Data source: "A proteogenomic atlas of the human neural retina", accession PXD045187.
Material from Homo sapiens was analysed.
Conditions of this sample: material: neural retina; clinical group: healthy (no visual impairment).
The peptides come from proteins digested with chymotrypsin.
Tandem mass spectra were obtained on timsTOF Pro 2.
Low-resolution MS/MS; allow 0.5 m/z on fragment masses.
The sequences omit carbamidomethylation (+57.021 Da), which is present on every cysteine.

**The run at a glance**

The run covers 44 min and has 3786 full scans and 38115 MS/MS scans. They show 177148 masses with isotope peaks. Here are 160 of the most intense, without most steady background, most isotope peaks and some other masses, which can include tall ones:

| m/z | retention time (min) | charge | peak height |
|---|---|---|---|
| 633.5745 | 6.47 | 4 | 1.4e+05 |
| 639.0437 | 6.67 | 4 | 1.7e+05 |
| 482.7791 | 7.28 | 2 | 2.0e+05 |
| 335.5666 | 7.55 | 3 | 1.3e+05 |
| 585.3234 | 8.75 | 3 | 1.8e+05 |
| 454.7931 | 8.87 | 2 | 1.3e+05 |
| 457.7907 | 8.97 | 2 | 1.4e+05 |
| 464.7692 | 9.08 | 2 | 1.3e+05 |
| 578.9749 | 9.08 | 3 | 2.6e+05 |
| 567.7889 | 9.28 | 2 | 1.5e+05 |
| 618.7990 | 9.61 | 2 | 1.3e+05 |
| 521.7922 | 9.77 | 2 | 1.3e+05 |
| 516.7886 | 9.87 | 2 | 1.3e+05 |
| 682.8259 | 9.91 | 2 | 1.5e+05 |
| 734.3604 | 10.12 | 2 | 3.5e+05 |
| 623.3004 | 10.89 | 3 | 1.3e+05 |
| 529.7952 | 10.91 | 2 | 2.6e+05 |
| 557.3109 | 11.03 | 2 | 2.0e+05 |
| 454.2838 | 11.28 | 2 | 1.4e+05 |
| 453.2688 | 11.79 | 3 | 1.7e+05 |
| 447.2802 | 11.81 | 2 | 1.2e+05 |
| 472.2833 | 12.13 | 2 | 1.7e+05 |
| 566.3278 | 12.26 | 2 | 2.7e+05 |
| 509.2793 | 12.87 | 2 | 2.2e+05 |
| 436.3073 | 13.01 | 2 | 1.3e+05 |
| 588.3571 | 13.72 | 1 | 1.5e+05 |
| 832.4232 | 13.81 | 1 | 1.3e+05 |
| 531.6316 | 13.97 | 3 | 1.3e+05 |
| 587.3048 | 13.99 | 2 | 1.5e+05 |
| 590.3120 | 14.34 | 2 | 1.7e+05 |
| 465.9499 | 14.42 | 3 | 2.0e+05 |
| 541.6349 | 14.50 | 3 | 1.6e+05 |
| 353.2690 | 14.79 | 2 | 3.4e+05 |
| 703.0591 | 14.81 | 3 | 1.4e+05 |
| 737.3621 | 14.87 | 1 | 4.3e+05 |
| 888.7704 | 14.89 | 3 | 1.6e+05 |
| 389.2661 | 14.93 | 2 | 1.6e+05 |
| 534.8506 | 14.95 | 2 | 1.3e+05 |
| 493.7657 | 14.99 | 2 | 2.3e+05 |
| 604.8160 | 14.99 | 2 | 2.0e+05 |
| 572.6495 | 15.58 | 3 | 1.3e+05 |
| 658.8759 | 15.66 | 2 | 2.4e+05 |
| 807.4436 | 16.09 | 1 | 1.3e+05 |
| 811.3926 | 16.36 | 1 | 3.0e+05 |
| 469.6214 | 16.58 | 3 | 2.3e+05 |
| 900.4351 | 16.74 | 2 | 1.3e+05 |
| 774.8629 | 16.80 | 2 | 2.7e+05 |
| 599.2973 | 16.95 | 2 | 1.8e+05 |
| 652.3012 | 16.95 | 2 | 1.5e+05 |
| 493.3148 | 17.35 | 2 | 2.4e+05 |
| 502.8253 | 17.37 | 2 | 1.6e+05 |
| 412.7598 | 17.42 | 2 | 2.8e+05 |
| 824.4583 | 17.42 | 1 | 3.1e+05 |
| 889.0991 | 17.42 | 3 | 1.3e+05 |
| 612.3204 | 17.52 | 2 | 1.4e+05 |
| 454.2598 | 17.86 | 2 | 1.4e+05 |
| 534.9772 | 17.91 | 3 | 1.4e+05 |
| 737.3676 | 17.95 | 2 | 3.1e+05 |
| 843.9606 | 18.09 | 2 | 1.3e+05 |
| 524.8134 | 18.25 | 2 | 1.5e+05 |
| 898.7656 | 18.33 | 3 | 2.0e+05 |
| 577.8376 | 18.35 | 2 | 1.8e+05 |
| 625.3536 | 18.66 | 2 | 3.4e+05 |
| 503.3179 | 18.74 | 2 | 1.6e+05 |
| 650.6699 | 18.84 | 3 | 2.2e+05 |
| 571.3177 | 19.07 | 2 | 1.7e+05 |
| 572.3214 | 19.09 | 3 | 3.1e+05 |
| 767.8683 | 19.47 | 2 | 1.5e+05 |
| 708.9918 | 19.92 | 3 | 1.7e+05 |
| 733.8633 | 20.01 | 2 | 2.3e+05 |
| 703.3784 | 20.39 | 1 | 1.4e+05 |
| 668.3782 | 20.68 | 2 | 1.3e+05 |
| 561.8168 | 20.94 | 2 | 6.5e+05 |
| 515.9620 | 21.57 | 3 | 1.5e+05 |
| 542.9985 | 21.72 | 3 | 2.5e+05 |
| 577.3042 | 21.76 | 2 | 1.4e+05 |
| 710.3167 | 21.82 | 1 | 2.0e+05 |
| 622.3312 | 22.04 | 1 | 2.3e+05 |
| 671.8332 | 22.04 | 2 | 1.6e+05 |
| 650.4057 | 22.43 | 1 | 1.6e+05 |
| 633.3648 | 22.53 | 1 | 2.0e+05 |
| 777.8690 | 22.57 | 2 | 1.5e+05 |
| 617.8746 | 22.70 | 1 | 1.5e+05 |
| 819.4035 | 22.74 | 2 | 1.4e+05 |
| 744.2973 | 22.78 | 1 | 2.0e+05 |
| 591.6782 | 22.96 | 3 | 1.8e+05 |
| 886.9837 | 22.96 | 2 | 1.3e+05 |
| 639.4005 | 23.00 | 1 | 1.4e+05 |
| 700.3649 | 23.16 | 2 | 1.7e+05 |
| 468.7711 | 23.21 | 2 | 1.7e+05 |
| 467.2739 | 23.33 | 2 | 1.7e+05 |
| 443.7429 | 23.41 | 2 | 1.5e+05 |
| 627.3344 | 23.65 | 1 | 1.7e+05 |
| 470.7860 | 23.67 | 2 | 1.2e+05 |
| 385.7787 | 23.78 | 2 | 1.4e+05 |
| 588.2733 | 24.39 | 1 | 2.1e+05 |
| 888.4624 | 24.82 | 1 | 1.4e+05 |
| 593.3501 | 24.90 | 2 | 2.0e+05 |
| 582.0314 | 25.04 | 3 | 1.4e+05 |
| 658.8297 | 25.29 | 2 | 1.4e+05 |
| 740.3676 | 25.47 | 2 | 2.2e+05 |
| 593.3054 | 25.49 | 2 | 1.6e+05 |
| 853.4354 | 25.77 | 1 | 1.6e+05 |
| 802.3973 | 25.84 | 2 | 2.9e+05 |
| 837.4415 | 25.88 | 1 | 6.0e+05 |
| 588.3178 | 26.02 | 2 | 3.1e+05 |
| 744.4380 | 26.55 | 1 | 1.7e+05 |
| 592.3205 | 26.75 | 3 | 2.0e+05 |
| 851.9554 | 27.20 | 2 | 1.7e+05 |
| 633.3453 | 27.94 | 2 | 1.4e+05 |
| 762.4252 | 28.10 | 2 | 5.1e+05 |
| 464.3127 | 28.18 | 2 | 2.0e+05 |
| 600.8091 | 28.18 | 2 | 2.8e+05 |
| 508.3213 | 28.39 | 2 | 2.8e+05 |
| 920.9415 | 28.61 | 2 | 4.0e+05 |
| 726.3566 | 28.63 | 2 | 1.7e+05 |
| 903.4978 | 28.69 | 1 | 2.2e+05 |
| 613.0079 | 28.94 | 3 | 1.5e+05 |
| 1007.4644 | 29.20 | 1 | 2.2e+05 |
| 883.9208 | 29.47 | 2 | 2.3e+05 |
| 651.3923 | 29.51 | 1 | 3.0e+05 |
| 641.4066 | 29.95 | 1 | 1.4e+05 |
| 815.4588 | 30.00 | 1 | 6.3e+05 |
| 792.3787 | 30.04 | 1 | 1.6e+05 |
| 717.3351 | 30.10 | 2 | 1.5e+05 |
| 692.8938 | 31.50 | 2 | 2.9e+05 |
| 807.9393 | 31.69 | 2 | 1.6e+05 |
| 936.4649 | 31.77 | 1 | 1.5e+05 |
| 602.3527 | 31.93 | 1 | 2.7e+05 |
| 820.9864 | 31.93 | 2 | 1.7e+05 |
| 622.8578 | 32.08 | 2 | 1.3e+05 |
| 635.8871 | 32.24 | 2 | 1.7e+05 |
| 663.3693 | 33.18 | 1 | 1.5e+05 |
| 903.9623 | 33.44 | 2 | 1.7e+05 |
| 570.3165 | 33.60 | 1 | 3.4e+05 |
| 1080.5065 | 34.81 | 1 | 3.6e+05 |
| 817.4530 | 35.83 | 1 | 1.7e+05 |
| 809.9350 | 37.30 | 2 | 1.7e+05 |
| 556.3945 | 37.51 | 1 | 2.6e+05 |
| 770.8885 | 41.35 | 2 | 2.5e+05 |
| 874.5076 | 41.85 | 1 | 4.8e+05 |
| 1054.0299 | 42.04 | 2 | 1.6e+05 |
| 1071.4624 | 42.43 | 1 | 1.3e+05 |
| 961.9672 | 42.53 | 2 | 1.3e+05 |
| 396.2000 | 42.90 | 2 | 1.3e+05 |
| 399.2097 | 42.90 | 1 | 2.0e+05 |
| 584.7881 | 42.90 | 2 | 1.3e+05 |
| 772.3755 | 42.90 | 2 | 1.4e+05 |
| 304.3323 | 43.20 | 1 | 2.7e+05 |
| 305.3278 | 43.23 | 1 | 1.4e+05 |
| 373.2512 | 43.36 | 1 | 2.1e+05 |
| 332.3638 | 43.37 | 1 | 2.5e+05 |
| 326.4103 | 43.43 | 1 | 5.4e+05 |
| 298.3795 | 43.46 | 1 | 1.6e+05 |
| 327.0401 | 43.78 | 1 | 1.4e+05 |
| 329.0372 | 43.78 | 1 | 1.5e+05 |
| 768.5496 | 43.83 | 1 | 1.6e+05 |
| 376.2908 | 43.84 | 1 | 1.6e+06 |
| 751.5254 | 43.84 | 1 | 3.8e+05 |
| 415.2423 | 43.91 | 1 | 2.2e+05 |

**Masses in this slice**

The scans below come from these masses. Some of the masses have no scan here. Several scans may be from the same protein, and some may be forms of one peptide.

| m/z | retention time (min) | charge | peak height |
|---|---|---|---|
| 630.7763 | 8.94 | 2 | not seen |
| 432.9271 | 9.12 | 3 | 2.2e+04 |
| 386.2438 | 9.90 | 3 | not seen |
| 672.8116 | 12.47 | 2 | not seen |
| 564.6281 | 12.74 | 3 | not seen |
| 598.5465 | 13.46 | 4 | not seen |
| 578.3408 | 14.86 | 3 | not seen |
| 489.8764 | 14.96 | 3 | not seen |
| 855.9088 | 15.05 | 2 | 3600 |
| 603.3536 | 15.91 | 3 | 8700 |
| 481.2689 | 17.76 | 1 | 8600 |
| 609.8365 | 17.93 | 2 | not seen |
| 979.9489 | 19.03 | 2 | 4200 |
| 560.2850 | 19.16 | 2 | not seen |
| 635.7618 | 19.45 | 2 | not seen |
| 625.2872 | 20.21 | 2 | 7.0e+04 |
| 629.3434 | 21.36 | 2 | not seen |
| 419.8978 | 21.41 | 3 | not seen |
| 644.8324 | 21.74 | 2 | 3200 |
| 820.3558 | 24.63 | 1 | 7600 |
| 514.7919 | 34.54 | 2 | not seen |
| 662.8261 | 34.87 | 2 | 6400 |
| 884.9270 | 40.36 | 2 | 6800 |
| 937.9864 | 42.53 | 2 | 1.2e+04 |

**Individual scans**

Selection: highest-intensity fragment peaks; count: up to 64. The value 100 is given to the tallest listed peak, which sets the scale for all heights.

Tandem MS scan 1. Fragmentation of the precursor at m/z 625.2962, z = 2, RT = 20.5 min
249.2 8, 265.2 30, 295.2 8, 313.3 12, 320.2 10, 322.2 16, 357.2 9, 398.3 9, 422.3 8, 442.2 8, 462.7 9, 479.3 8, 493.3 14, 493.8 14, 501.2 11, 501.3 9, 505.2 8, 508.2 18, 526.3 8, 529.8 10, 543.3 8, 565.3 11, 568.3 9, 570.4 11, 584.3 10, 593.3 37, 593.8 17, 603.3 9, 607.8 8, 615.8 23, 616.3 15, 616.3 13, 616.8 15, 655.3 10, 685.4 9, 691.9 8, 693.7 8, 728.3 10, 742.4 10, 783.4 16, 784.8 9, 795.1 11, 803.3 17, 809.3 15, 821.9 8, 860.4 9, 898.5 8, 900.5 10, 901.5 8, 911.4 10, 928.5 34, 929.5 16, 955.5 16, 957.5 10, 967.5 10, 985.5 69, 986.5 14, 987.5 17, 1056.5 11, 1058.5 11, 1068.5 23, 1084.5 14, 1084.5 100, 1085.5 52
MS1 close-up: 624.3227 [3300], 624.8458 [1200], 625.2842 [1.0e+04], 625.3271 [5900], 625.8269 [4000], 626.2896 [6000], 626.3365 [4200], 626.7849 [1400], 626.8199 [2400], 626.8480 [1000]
Shortlist:
1) SM(ox)SLHLGNEVF (confidence 0.90)
From: RNA polymerase-associated protein LEO1 (LEO1, Q8WVC0)
Assigned peaks: b10 = 1084.5, b9 = 985.5, b10 M+1 = 1085.5, y8 = 928.5, y2 = 265.2, y4 = 508.2, y8 M+1 = 929.5, b3 = 322.2, parent-H2O++ = 616.3, b9 M+1 = 986.5, y5 = 565.3, a10 = 1056.5, y8-NH3 = 911.4, a9 = 957.5, b9-H2O = 967.5, b7 = 742.4, b6 = 685.4

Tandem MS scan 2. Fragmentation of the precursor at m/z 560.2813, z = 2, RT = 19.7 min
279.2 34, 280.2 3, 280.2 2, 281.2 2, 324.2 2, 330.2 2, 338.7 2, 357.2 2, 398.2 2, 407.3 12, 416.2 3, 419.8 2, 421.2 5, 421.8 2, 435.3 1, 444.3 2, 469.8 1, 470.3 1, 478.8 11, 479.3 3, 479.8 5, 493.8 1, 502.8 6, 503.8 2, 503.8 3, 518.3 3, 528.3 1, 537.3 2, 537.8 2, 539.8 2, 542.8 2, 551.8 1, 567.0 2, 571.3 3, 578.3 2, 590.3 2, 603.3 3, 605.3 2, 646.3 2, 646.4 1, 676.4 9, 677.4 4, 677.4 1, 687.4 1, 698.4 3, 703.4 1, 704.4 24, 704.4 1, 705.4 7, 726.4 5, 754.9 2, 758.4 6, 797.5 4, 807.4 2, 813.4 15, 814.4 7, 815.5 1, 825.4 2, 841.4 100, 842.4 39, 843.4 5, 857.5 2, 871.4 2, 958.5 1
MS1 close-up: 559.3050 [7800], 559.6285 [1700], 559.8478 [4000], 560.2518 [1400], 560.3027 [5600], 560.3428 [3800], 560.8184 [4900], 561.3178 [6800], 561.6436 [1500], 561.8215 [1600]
Shortlist:
1) DFVRSVHPY (confidence 0.99)
From: Protein CutA (CUTA, O60888)
Assigned peaks: b7 = 841.4, b7 M+1 = 842.4, y2 = 279.2, b6 = 704.4, a7 = 813.4, a6 = 676.4, y6 = 758.4, y8++ = 502.8, b4 = 518.3, y3 = 416.2, b5 = 605.3

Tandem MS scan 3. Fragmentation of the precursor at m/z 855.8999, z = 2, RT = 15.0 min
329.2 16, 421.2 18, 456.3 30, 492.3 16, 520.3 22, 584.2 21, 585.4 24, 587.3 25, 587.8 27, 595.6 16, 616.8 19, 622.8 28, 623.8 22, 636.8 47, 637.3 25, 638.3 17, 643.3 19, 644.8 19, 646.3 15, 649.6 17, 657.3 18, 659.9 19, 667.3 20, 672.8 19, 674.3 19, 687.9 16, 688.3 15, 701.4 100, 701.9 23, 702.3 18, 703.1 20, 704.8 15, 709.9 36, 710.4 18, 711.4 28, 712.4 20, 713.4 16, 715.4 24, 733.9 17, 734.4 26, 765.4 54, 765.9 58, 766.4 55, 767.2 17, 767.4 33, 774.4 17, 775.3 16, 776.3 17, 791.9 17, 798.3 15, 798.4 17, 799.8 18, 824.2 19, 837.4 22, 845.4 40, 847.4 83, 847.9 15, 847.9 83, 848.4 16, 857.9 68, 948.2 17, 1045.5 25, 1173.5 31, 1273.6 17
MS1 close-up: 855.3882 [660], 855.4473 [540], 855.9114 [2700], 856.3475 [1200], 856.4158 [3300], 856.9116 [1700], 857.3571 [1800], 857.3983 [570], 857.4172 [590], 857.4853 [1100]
Shortlist:
1) KQAKEEAQMEVEQY (confidence 0.99)
From: V-type proton ATPase subunit G 2 (ATP6V1G2, O95670)
Assigned peaks: b12++ = 701.4, parent-H2O++ = 847.4, b13++ = 765.4, b11++ = 636.8, b10 = 1173.5, b4 = 456.3, b5 = 585.4, y4-H2O = 520.3, y5 = 667.3, y3-H2O = 421.2, y6 = 798.4, y13++ = 791.9

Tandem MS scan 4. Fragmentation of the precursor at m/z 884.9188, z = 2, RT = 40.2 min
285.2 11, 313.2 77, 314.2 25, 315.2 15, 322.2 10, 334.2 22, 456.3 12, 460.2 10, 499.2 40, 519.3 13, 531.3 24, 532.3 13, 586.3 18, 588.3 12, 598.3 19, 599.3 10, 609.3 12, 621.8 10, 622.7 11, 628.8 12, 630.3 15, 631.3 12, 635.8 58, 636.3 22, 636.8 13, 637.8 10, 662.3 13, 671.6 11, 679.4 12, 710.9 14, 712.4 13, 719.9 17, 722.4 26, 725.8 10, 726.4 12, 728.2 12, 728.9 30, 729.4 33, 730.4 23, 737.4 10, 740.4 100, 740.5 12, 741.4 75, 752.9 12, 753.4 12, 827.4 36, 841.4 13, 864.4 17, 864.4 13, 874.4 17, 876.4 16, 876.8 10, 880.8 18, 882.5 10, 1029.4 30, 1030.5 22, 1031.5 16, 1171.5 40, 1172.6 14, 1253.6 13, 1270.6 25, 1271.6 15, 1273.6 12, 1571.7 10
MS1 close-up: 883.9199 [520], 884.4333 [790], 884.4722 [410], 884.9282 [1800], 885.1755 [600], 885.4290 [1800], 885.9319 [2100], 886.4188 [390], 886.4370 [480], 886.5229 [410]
Shortlist:
1) VQGLGEGVSTDQVGEFF (confidence 0.99)
From: TATA-binding protein-associated factor 2N (TAF15, Q92804)
Assigned peaks: b8 = 740.4, y2 = 313.2, y4 = 499.2, b12 = 1171.5, b9 = 827.4, y9 = 1029.4, b8-H2O = 722.4, b13 = 1270.6, y9 M+1 = 1030.5, y5 = 598.3, b13 M+1 = 1271.6, b12 M+1 = 1172.6, a8 = 712.4, y7 = 841.4, b13-NH3 = 1253.6, y6 = 726.4, b3 = 285.2

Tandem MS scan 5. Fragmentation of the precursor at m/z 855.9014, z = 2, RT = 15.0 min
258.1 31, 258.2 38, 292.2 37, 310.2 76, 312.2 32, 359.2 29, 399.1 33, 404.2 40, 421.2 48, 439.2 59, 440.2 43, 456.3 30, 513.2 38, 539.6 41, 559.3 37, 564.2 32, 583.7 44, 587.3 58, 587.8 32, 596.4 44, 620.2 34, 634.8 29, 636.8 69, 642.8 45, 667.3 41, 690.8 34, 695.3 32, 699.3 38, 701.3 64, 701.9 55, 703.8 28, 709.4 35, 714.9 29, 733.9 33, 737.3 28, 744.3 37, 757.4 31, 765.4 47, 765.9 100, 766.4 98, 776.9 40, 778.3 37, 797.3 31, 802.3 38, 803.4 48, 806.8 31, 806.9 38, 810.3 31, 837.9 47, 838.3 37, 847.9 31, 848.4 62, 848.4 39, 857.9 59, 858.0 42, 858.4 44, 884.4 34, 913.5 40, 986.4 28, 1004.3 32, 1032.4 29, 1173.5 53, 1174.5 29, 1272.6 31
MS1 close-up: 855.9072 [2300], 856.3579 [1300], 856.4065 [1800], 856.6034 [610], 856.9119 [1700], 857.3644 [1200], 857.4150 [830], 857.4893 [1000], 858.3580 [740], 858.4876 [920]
The same precursor as scan 3 and at about the same time. The peaks in common include scan 3's b4, b10 and y5.
Shortlist:
1) KQAKEEAQMEVEQY (confidence 0.99)
From: V-type proton ATPase subunit G 2 (ATP6V1G2, O95670)
Assigned peaks: y2 = 310.2, y3 = 439.2, b10 = 1173.5, y5 = 667.3, b8 = 913.5, y2-H2O = 292.2, b11 = 1272.6, b4 = 456.3, b10 M+1 = 1174.5

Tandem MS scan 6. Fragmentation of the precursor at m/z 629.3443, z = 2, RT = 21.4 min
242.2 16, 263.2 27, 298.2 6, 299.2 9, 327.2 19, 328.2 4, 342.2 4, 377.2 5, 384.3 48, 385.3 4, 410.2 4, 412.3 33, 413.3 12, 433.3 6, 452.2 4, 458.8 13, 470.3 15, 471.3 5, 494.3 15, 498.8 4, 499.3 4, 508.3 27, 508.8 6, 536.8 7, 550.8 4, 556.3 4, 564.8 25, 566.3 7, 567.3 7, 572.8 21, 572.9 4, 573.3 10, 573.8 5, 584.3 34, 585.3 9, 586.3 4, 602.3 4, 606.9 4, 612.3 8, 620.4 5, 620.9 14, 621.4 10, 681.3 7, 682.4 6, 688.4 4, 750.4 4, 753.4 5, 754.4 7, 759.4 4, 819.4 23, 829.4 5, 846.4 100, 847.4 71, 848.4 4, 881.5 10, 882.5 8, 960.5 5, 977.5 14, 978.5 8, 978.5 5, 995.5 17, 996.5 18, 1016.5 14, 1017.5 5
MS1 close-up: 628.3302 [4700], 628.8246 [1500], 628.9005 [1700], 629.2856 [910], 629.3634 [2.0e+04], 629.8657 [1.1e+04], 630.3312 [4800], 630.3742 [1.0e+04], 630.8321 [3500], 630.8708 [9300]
Shortlist:
1) LKGIPEDKNPF (confidence 0.99)
From: Guanine nucleotide-binding protein G(I)/G(S)/G(O) subunit gamma-T2 (GNGT2, O14610)
Assigned peaks: y7 = 846.4, a4 = 384.3, b4 = 412.3, y2 = 263.2, y10++ = 572.8, b9 = 995.5, b2 = 242.2, b9-H2O = 977.5, y9 = 1016.5, b4 M+1 = 413.3, b6-NH3 = 621.4, b8 = 881.5, b3 = 299.2, y9++ = 508.8, y3 = 377.2, y9 M+1 = 1017.5, b7 = 753.4, y7-NH3 = 829.4, y5-H2O = 602.3

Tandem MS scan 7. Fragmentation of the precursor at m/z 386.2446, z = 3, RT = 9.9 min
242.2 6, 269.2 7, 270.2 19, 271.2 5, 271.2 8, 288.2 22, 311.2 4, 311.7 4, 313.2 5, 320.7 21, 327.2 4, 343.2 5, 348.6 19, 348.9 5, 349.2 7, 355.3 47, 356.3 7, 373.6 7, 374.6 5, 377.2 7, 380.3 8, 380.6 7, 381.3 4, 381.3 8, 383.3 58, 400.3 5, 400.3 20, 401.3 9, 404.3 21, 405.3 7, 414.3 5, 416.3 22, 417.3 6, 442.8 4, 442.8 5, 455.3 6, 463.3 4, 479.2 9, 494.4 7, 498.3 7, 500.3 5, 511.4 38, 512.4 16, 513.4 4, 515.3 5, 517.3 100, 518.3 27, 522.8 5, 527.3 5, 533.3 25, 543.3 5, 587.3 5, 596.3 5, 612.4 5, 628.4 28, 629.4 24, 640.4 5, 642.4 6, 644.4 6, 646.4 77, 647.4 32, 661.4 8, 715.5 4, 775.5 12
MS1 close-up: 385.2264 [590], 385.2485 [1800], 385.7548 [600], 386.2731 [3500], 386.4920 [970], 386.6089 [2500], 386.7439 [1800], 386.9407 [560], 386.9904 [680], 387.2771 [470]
Shortlist: no confident match

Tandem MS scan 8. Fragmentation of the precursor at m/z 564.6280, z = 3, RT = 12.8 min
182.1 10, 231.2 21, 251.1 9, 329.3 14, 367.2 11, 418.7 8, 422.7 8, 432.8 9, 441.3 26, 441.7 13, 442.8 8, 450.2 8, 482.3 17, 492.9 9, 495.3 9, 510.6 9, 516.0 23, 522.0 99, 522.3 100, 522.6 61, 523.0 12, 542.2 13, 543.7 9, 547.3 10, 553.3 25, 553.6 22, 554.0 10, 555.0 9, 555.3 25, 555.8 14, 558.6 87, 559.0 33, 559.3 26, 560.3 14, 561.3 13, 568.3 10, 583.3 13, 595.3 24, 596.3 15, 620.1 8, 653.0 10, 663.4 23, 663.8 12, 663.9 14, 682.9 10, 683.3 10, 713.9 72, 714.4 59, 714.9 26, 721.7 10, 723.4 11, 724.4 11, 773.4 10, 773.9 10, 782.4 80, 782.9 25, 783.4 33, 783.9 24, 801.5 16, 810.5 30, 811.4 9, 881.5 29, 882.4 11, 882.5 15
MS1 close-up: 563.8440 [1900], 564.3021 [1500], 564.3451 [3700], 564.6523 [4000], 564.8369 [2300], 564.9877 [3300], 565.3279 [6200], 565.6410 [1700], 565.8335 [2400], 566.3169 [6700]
Shortlist:
1) KHTTDLDASKIRSGY (confidence 0.99)
From: Creatine kinase U-type, mitochondrial (CKMT1A, P12532)
Assigned peaks: y14+++ = 522.3, parent-H2O+++ = 558.6, y14++ = 782.4, y13++ = 713.9, y7 = 810.5, y8 = 881.5, y8++ = 441.3, y10++ or a5 = 555.3, y5 = 595.3, y12++ = 663.4, y4 = 482.3, b5 = 583.3, y6 = 723.4, b3 = 367.2, y1 = 182.1

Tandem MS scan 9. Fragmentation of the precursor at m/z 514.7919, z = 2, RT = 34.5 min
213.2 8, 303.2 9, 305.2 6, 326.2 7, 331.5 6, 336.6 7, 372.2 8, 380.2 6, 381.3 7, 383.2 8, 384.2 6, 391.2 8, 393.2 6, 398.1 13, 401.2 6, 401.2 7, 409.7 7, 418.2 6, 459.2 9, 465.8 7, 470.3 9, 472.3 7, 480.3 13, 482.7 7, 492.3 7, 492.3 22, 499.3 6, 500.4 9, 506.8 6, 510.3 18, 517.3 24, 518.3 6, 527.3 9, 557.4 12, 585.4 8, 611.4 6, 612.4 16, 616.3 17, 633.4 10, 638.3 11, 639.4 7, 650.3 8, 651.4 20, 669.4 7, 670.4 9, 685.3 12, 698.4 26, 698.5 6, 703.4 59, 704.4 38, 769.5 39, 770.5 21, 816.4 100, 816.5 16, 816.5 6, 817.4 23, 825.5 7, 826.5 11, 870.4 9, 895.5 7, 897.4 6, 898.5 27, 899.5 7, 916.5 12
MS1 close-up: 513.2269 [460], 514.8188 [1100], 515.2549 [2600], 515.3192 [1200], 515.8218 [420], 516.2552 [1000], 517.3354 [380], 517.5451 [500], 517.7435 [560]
Shortlist:
1) VLLSVVDHF (confidence 0.99)
From: 26S proteasome non-ATPase regulatory subunit 7 (PSMD7, P51665)
Assigned peaks: y7 = 816.4, y6 = 703.4, a7 = 698.4, y4 = 517.3, y5 = 616.3, y6-H2O = 685.3, y2 = 303.2, b2 = 213.2, b3 = 326.2, y4 M+1 = 518.3, y3 = 418.2, y3-NH3 = 401.2, y4-H2O = 499.3, b6 = 611.4

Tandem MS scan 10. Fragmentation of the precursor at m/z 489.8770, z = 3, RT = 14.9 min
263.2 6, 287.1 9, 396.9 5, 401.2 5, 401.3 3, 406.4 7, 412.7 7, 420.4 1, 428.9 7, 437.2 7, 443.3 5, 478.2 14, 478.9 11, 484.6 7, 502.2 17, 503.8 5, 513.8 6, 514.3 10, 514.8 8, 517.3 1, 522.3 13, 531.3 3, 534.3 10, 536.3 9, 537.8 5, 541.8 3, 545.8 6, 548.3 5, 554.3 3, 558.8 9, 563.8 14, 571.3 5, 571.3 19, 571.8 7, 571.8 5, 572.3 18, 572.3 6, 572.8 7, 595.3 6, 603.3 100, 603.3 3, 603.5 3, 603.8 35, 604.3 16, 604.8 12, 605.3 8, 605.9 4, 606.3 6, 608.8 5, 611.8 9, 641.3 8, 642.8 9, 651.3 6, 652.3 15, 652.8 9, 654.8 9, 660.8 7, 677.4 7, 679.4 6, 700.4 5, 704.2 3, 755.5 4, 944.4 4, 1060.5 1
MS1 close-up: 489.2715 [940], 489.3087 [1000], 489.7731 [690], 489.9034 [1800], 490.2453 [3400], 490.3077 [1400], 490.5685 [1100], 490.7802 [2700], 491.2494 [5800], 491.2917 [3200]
Shortlist: unknown

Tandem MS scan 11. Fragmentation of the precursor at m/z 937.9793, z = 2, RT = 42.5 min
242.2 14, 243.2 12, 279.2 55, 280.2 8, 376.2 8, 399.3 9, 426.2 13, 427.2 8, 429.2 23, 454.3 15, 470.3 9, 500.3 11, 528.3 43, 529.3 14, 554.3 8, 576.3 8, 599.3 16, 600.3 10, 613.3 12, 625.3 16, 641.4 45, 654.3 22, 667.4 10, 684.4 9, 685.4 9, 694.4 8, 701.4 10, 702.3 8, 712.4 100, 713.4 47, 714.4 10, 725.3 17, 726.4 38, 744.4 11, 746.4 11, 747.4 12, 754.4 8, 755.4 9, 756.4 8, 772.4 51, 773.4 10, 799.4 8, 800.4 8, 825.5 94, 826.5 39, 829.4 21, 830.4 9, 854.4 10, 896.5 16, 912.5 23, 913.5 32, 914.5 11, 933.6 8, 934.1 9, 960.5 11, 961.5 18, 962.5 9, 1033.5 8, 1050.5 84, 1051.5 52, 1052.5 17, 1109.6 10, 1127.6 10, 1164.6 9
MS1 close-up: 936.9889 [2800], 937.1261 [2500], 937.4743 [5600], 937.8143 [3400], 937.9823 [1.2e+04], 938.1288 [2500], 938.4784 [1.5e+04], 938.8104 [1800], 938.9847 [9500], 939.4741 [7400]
Shortlist:
1) EVAEVIALPVEQGNFPY (confidence 0.98)
From: Protein CutA (CUTA, O60888)
Assigned peaks: b7 = 712.4, b8 = 825.5, y9 = 1050.5, y2 = 279.2, y9 M+1 = 1051.5, b7 M+1 = 713.4, b6 = 641.4, b5 = 528.3, b8 M+1 = 826.5, b4 = 429.2, y6 = 725.3, b5 M+1 = 529.3, y3 = 426.2, a6 = 613.3, a5 = 500.3, y7 = 854.4, a7 = 684.4, b7-H2O = 694.4, y9-NH3 = 1033.5

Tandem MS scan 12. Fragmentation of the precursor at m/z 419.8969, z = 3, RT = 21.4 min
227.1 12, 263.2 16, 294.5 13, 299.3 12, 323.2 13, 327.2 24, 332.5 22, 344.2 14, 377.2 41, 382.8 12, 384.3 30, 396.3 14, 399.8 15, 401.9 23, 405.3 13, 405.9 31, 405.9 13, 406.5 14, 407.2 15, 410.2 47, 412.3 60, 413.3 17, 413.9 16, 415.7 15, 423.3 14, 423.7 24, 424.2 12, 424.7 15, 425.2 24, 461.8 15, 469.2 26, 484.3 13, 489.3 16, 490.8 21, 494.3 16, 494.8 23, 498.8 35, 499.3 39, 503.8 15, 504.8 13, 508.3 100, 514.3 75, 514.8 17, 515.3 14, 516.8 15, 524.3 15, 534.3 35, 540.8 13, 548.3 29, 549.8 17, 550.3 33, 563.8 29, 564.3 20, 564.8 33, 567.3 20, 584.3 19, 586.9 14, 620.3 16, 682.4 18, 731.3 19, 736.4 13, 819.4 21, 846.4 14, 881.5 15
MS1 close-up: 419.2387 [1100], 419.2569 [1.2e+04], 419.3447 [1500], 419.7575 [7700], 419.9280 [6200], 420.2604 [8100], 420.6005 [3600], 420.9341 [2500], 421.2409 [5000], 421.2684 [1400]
The same neutral mass as scan 6, in a different charge state and at about the same time. The peaks in common include that scan's b3, b4, b8, y2, y3 and y7.
Shortlist:
1) LKGIPEDKNPF (confidence 0.99)
From: Guanine nucleotide-binding protein G(I)/G(S)/G(O) subunit gamma-T2 (GNGT2, O14610)
Assigned peaks: b4 = 412.3, y3 = 377.2, y7++ = 423.7, b4 M+1 = 413.3, y2 = 263.2, y5 = 620.3, b8 = 881.5, y7 = 846.4, b3 = 299.3

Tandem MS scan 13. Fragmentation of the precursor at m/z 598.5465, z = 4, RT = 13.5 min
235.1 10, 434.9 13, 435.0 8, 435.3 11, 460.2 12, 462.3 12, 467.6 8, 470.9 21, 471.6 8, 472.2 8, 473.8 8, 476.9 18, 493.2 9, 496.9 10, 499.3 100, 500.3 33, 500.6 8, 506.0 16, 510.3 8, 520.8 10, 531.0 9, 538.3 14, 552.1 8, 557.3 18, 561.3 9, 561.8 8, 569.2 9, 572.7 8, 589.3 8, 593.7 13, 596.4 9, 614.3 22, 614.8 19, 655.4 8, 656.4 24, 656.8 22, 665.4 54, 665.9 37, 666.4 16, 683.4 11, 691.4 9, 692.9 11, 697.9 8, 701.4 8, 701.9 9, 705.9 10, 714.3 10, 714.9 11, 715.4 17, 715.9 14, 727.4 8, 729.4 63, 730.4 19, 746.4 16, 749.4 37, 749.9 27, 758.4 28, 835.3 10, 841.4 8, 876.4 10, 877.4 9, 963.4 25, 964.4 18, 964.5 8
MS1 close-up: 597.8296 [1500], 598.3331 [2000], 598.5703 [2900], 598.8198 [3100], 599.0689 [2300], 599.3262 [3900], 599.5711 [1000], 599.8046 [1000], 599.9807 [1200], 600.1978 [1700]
Shortlist:
1) TDKDTGKPKGEATVSFDDPPSAK (confidence 0.99)
From: TATA-binding protein-associated factor 2N (TAF15, Q92804)
Assigned peaks: y5 = 499.3, y7 = 729.4, b13++ = 665.4, b22+++ or b15-H2O++ = 749.4, y5 M+1 = 500.3, y9 = 963.4, b13-H2O++ = 656.4, y6 = 614.3, y7 M+1 = 730.4, b12++ = 614.8, y9 M+1 = 964.4, b7 = 746.4, b4 = 460.2, b14++ = 714.9, y8 = 876.4, b14-H2O++ = 705.9, b5 = 561.3

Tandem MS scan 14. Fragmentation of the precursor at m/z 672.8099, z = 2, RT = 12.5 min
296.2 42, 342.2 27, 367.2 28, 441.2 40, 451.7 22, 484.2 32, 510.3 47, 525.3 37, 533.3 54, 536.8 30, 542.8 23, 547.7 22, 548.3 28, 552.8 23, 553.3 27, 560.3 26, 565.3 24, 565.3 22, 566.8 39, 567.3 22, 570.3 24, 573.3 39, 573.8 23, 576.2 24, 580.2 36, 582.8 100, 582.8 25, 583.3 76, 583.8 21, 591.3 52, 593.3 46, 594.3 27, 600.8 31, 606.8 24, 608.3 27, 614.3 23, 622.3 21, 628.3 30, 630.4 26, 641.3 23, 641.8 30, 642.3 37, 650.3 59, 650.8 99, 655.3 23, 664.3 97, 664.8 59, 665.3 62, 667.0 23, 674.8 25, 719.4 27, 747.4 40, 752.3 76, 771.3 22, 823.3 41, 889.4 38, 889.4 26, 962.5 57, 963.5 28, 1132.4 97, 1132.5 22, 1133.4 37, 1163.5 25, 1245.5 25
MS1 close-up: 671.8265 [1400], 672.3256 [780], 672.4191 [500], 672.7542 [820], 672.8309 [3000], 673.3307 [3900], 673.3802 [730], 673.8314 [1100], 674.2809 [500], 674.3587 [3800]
Shortlist:
1) VLENHPGTNSNY (confidence 0.99)
From: Heterochromatin protein 1-binding protein 3 (HP1BP3, Q5SSJ5)
Assigned peaks: y10 = 1132.4, y7 = 752.3, b9 = 962.5, b5 = 593.3, y2 = 296.2, b7 = 747.4, y10++ = 566.8, y8 = 889.4, b10++ = 525.3, b9 M+1 = 963.5, b3 = 342.2, a7 = 719.4, y11 = 1245.5, b11 = 1163.5, a5 = 565.3, b5-NH3 = 576.2, y6 = 655.3

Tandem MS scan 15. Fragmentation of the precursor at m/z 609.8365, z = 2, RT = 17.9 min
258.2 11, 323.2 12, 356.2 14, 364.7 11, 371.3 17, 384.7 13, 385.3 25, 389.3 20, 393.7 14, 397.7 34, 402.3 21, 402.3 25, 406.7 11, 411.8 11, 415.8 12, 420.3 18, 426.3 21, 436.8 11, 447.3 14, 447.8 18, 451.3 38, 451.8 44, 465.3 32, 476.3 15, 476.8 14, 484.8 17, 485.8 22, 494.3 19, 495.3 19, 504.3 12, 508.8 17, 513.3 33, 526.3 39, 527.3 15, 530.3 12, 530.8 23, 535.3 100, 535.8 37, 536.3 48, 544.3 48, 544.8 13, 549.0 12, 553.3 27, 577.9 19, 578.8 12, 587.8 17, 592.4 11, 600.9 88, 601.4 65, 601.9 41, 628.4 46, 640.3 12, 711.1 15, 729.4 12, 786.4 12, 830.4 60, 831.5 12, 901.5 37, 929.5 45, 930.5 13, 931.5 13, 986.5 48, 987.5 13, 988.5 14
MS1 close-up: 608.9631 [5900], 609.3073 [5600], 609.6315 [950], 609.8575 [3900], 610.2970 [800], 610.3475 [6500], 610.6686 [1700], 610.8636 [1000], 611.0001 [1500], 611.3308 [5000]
Shortlist:
1) RDIKDTTVGTL (confidence 0.99)
From: 26S proteasome non-ATPase regulatory subunit 7 (PSMD7, P51665)
Assigned peaks: parent-H2O++ = 600.9, b7 = 830.4, b9 = 986.5, b10++ = 544.3, b5 = 628.4, b8 = 929.5, b4 = 513.3, b8++ or y9-H2O++ = 465.3, b3 = 385.3, y4 = 389.3, b4-H2O = 495.3, y4-H2O = 371.3, b9 M+1 = 987.5, b7 M+1 = 831.5, b6 = 729.4

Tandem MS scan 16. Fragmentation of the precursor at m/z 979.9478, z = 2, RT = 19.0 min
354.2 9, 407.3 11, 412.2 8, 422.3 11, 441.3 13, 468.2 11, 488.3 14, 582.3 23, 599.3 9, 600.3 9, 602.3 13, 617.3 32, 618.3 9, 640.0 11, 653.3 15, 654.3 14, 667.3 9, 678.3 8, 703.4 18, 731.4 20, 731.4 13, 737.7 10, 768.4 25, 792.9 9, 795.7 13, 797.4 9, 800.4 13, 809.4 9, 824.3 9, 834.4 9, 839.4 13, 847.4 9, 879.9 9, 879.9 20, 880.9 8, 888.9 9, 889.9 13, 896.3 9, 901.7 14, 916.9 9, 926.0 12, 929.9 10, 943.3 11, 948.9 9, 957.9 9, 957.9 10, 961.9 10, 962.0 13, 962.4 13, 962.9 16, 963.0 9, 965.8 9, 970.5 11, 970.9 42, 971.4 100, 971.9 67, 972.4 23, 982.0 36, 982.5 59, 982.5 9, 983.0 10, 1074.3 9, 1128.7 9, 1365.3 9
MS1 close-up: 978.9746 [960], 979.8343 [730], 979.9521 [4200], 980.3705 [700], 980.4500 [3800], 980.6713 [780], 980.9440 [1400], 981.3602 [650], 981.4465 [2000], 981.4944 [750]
Shortlist:
1) ISSSLENSTNSADASSNKF (confidence 0.99)
From: Ran-binding protein 3 (RANBP3, Q9H6Z4)
Assigned peaks: parent-H2O++ = 971.4, b6 = 617.3, y7 = 768.4, y5 = 582.3, b7 = 731.4, y17++ = 879.9, a7 = 703.4, y6 = 653.3, b5 = 488.3, y8 = 839.4, b8-H2O = 800.4, b6 M+1 = 618.3, y15++ = 792.9, b6-H2O = 599.3

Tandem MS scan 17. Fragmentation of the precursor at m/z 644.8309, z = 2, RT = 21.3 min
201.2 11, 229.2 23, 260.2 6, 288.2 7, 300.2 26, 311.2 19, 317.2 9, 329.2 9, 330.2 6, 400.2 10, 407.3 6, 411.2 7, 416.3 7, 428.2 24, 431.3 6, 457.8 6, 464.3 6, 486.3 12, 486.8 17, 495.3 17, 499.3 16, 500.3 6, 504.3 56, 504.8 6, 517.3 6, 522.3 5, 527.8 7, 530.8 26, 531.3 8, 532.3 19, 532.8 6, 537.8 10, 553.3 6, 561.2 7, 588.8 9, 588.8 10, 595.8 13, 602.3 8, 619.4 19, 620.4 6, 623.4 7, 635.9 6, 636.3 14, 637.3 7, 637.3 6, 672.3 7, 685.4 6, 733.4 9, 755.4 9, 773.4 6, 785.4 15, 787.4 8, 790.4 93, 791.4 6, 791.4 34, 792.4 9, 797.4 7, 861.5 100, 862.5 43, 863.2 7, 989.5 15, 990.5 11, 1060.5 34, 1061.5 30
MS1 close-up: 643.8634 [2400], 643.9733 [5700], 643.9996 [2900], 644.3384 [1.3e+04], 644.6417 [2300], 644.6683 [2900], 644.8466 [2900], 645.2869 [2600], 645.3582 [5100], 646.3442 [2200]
Shortlist:
1) VEAQAGNDPFLK (confidence 0.99)
From: Guanine nucleotide-binding protein G(I)/G(S)/G(O) subunit gamma-T2 (GNGT2, O14610)
Assigned peaks: y8 = 861.5, y7 = 790.4, y4 = 504.3, y8 M+1 = 862.5, y10 = 1060.5, b3 = 300.2, y10++ = 530.8, b4 = 428.2, b2 = 229.2, y5 = 619.4, y9++ = 495.3, b5 = 499.3, y9 = 989.5, b8 = 785.4, y4-H2O or y9-H2O++ = 486.3, y9 M+1 = 990.5, a2 = 201.2, a4 = 400.2, y6 = 733.4, y5-NH3 = 602.3, b4-NH3 = 411.2, parent-H2O++ = 635.9, y3 = 407.3, y7-NH3 = 773.4, y2 = 260.2, b5 M+1 = 500.3, y5 M+1 = 620.4, y8++ = 431.3, y7 M+1 = 791.4

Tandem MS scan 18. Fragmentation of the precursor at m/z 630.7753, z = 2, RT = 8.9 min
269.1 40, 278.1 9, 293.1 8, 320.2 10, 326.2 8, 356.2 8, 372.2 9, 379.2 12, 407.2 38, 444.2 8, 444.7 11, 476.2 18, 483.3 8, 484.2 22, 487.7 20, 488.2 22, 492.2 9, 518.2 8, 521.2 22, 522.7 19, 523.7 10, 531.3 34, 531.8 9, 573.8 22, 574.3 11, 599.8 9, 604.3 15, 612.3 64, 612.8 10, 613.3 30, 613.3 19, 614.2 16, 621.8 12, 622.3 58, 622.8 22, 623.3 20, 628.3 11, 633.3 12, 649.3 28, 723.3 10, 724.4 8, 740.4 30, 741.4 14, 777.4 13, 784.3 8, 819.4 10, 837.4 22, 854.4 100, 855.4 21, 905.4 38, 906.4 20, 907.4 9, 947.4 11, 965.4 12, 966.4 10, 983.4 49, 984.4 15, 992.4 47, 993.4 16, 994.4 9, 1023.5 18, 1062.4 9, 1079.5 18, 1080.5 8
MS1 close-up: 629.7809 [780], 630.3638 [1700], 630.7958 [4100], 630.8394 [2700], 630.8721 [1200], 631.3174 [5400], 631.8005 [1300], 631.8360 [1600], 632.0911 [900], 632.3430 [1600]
Shortlist:
1) GGYENQKQSSY (confidence 0.99)
From: TATA-binding protein-associated factor 2N (TAF15, Q92804)
Assigned peaks: y7 = 854.4, y5 = 612.3, y8 = 983.4, b9 = 992.4, y2 = 269.1, b4 = 407.2, b8 = 905.4, y6 = 740.4, b6 = 649.3, y9++ = 573.8, y4 = 484.2, b5 = 521.2, y7-NH3 = 837.4, y7 M+1 = 855.4, b8 M+1 = 906.4, b10 = 1079.5, b9 M+1 = 993.4, y8 M+1 = 984.4, y6 M+1 = 741.4, b7 = 777.4, y8-H2O = 965.4, a4 = 379.2, parent-H2O++ = 621.8, y6-NH3 = 723.3, b10-NH3 = 1062.4, b3 = 278.1, y8++ = 492.2, y3 = 356.2, b10 M+1 = 1080.5

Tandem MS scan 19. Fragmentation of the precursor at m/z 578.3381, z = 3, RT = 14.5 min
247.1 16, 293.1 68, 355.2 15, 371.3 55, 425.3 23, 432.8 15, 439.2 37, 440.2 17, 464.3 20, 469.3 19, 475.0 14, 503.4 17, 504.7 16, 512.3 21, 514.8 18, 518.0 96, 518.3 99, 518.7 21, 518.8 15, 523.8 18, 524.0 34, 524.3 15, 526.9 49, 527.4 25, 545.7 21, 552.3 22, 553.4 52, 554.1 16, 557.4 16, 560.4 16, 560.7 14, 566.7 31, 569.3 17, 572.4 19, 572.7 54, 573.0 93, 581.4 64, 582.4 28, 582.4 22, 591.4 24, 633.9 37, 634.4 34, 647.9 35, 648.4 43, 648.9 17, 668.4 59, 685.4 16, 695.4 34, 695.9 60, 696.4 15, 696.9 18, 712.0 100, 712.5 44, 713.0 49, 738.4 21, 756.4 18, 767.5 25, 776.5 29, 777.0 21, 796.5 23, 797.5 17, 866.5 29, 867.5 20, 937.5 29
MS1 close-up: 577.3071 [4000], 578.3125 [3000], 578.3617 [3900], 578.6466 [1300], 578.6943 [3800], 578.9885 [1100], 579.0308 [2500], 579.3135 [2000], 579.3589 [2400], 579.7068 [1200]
Shortlist:
1) TRIPISKAGKEIKEY (confidence 0.99)
From: Guanine nucleotide-binding protein G(I)/G(S)/G(O) subunit gamma-T2 (GNGT2, O14610)
Assigned peaks: b13++ = 712.0, b14+++ or b10-H2O++ = 518.0, b5 = 581.4, b6 = 668.4, b3 = 371.3, parent-H2O+++ = 572.7, b10++ = 526.9, y3 = 439.2, b12++ = 647.9, y7 = 866.5, y8 = 937.5, b14++ = 776.5, b5 M+1 = 582.4, b14-H2O++ = 767.5, b11++ = 591.4, b7 = 796.5, y4 = 552.3, y13++ = 738.4, y8++ = 469.3

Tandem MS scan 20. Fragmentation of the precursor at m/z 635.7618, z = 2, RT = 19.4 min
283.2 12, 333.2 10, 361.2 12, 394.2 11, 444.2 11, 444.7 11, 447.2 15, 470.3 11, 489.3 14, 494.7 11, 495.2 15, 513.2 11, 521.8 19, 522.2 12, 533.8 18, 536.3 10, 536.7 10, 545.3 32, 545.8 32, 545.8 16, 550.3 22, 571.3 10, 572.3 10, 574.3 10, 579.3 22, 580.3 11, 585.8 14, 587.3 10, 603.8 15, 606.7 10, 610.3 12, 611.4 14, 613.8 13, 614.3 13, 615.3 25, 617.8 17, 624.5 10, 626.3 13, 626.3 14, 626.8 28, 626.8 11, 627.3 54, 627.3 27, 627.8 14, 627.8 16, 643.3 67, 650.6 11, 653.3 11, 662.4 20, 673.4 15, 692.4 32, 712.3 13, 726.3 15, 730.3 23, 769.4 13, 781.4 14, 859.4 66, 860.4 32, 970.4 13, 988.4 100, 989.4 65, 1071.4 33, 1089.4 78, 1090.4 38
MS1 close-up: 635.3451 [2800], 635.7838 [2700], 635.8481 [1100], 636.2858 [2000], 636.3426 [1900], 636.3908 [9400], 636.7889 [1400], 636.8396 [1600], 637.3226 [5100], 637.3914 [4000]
Shortlist:
1) DYGHGLSEETY (confidence 0.99)
From: KH domain-containing, RNA-binding, signal transduction-associated protein 3 (KHDRBS3, O75525)
Assigned peaks: b9 = 988.4, b10 = 1089.4, b6 = 643.3, b8 = 859.4, b9 M+1 = 989.4, b10 M+1 = 1090.4, b10-H2O = 1071.4, b8 M+1 = 860.4, b10++ = 545.3, parent-H2O++ = 626.8, a6 = 615.3, b7 = 730.3, b9-H2O = 970.4, b7-H2O = 712.3, y5-H2O = 610.3, y2 = 283.2, y3-H2O = 394.2

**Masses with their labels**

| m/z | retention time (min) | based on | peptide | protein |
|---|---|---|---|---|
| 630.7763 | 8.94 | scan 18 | GGYENQKQSSY | TAF15 |
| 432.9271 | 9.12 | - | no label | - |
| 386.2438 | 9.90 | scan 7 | no label | - |
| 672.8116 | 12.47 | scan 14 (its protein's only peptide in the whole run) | VLENHPGTNSNY | HP1BP3 (rests on one peptide) |
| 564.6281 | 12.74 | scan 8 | KHTTDLDASKIRSGY | CKMT1A |
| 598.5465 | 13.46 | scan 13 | TDKDTGKPKGEATVSFDDPPSAK | TAF15 |
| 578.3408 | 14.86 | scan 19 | TRIPISKAGKEIKEY | GNGT2 |
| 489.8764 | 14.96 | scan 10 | no label | - |
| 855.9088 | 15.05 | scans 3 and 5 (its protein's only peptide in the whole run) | KQAKEEAQMEVEQY | ATP6V1G2 (rests on one peptide) |
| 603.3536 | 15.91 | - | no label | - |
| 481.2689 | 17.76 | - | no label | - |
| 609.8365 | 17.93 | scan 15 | RDIKDTTVGTL | PSMD7 |
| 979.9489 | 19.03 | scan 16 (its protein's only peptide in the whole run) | ISSSLENSTNSADASSNKF | RANBP3 (rests on one peptide) |
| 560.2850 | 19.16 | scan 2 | DFVRSVHPY | CUTA |
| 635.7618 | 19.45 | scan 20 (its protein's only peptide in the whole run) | DYGHGLSEETY | KHDRBS3 (rests on one peptide) |
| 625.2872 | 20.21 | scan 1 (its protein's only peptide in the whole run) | SM(ox)SLHLGNEVF | LEO1 (rests on one peptide) |
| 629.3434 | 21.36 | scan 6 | LKGIPEDKNPF | GNGT2 |
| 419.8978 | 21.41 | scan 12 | LKGIPEDKNPF | GNGT2 |
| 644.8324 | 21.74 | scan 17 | VEAQAGNDPFLK | GNGT2 |
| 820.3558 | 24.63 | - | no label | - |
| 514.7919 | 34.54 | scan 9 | VLLSVVDHF | PSMD7 |
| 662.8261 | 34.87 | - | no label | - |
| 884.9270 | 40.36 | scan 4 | VQGLGEGVSTDQVGEFF | TAF15 |
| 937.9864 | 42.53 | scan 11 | EVAEVIALPVEQGNFPY | CUTA |

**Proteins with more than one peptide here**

- Scans 2 and 11: 2 peptides of Protein CutA (CUTA, O60888). These scans cover residues 135-160 of its 179 residues.
- Scans 4, 13 and 18: 3 peptides of TATA-binding protein-associated factor 2N (TAF15, Q92804). These scans cover residues 68-78, 238-254 and 275-297 of its 592 residues.
- Scans 6, 12, 17 and 19: 3 peptides of Guanine nucleotide-binding protein G(I)/G(S)/G(O) subunit gamma-T2 (GNGT2, O14610). These scans cover residues 25-60 of its 69 residues.
- Scans 9 and 15: 2 peptides of 26S proteasome non-ATPase regulatory subunit 7 (PSMD7, P51665). These scans cover residues 15-23 and 177-187 of its 324 residues.